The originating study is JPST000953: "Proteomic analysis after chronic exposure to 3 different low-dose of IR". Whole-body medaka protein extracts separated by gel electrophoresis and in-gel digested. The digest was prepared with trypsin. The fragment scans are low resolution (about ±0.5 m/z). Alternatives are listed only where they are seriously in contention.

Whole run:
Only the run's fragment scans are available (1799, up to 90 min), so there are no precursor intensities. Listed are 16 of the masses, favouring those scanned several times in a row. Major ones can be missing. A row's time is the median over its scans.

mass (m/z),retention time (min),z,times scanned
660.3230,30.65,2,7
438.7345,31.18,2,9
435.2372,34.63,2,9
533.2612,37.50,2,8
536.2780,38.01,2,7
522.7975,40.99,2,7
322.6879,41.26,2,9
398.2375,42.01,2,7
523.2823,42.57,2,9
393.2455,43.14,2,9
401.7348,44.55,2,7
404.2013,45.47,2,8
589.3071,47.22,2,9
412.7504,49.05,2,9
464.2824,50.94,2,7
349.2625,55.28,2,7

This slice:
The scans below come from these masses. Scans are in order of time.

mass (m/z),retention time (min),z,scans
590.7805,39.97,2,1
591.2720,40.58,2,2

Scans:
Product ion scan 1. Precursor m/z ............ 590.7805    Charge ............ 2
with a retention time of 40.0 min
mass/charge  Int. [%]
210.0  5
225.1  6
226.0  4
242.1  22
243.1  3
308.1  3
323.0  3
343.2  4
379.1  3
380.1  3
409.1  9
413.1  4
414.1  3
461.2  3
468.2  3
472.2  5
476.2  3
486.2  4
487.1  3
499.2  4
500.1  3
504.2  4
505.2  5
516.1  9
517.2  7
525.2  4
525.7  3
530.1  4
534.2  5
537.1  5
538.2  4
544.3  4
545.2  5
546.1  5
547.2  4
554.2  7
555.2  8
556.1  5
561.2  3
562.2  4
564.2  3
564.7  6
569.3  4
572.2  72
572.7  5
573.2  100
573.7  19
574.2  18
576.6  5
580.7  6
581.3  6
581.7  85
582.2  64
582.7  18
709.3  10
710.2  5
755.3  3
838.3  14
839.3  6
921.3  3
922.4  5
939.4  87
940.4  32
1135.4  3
Ions assigned: 409.1 [y3 +FSR], 538.2 [y4 +E], 709.3 [y6 +NG], 838.3 [y7 +E], 939.4 [y8 +T], 534.2 [y9^2+ +Q], 242.1 [b2 +LQ], 343.2 [b3 +T], 472.2 [b4 +E], 921.3 [y8-H2O], 922.4 [y8-NH3], 225.1 [b2-NH3], 569.3 [b5-NH3], 755.3 [b7-NH3], 581.7 [p-H2O^2+], 710.2 [y6 isotope], 839.3 [y7 isotope], 940.4 [y8 isotope]
Best match: LQTENGEFSR, 0.99

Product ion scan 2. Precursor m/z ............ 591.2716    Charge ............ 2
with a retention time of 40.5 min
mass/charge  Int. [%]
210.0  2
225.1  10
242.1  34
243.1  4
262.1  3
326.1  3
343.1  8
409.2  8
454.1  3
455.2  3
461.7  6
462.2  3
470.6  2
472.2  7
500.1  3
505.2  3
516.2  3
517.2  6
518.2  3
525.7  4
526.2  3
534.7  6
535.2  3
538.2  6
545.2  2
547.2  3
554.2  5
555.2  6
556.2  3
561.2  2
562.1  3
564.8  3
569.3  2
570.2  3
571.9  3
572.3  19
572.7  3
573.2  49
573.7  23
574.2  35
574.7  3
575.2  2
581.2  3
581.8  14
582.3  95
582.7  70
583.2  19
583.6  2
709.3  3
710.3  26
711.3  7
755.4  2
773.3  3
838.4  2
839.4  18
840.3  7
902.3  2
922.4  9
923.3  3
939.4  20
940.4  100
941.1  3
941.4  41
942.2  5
Against scan 1, this peptide measures about 0.98 Da heavier. Shared peaks include scan 1's b2, b3, b4, y3 and y4.
Ions assigned: 262.1 [y2 +SR], 409.2 [y3 +F], 538.2 [y4 +E], 710.3 [y6 +N[Deamidated]G], 839.4 [y7 +E], 940.4 [y8 +T], 242.1 [b2 +LQ], 343.1 [b3 +T], 472.2 [b4 +E], 773.3 [b7 +N[Deamidated]GE], 922.4 [y8-H2O], 225.1 [b2-NH3], 326.1 [b3-NH3], 454.1 [b4-H2O], 569.3 [b5-H2O], 570.2 [b5-NH3], 755.4 [b7-H2O], 902.3 [b8-H2O], 582.3 [p-H2O^2+], 711.3 [y6 isotope], 840.3 [y7 isotope]
Best match: LQTEN[Deamidated]GEFSR, 0.98

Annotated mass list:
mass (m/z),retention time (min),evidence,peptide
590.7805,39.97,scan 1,LQTENGEFSR
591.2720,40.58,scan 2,LQTEN[Deamidated]GEFSR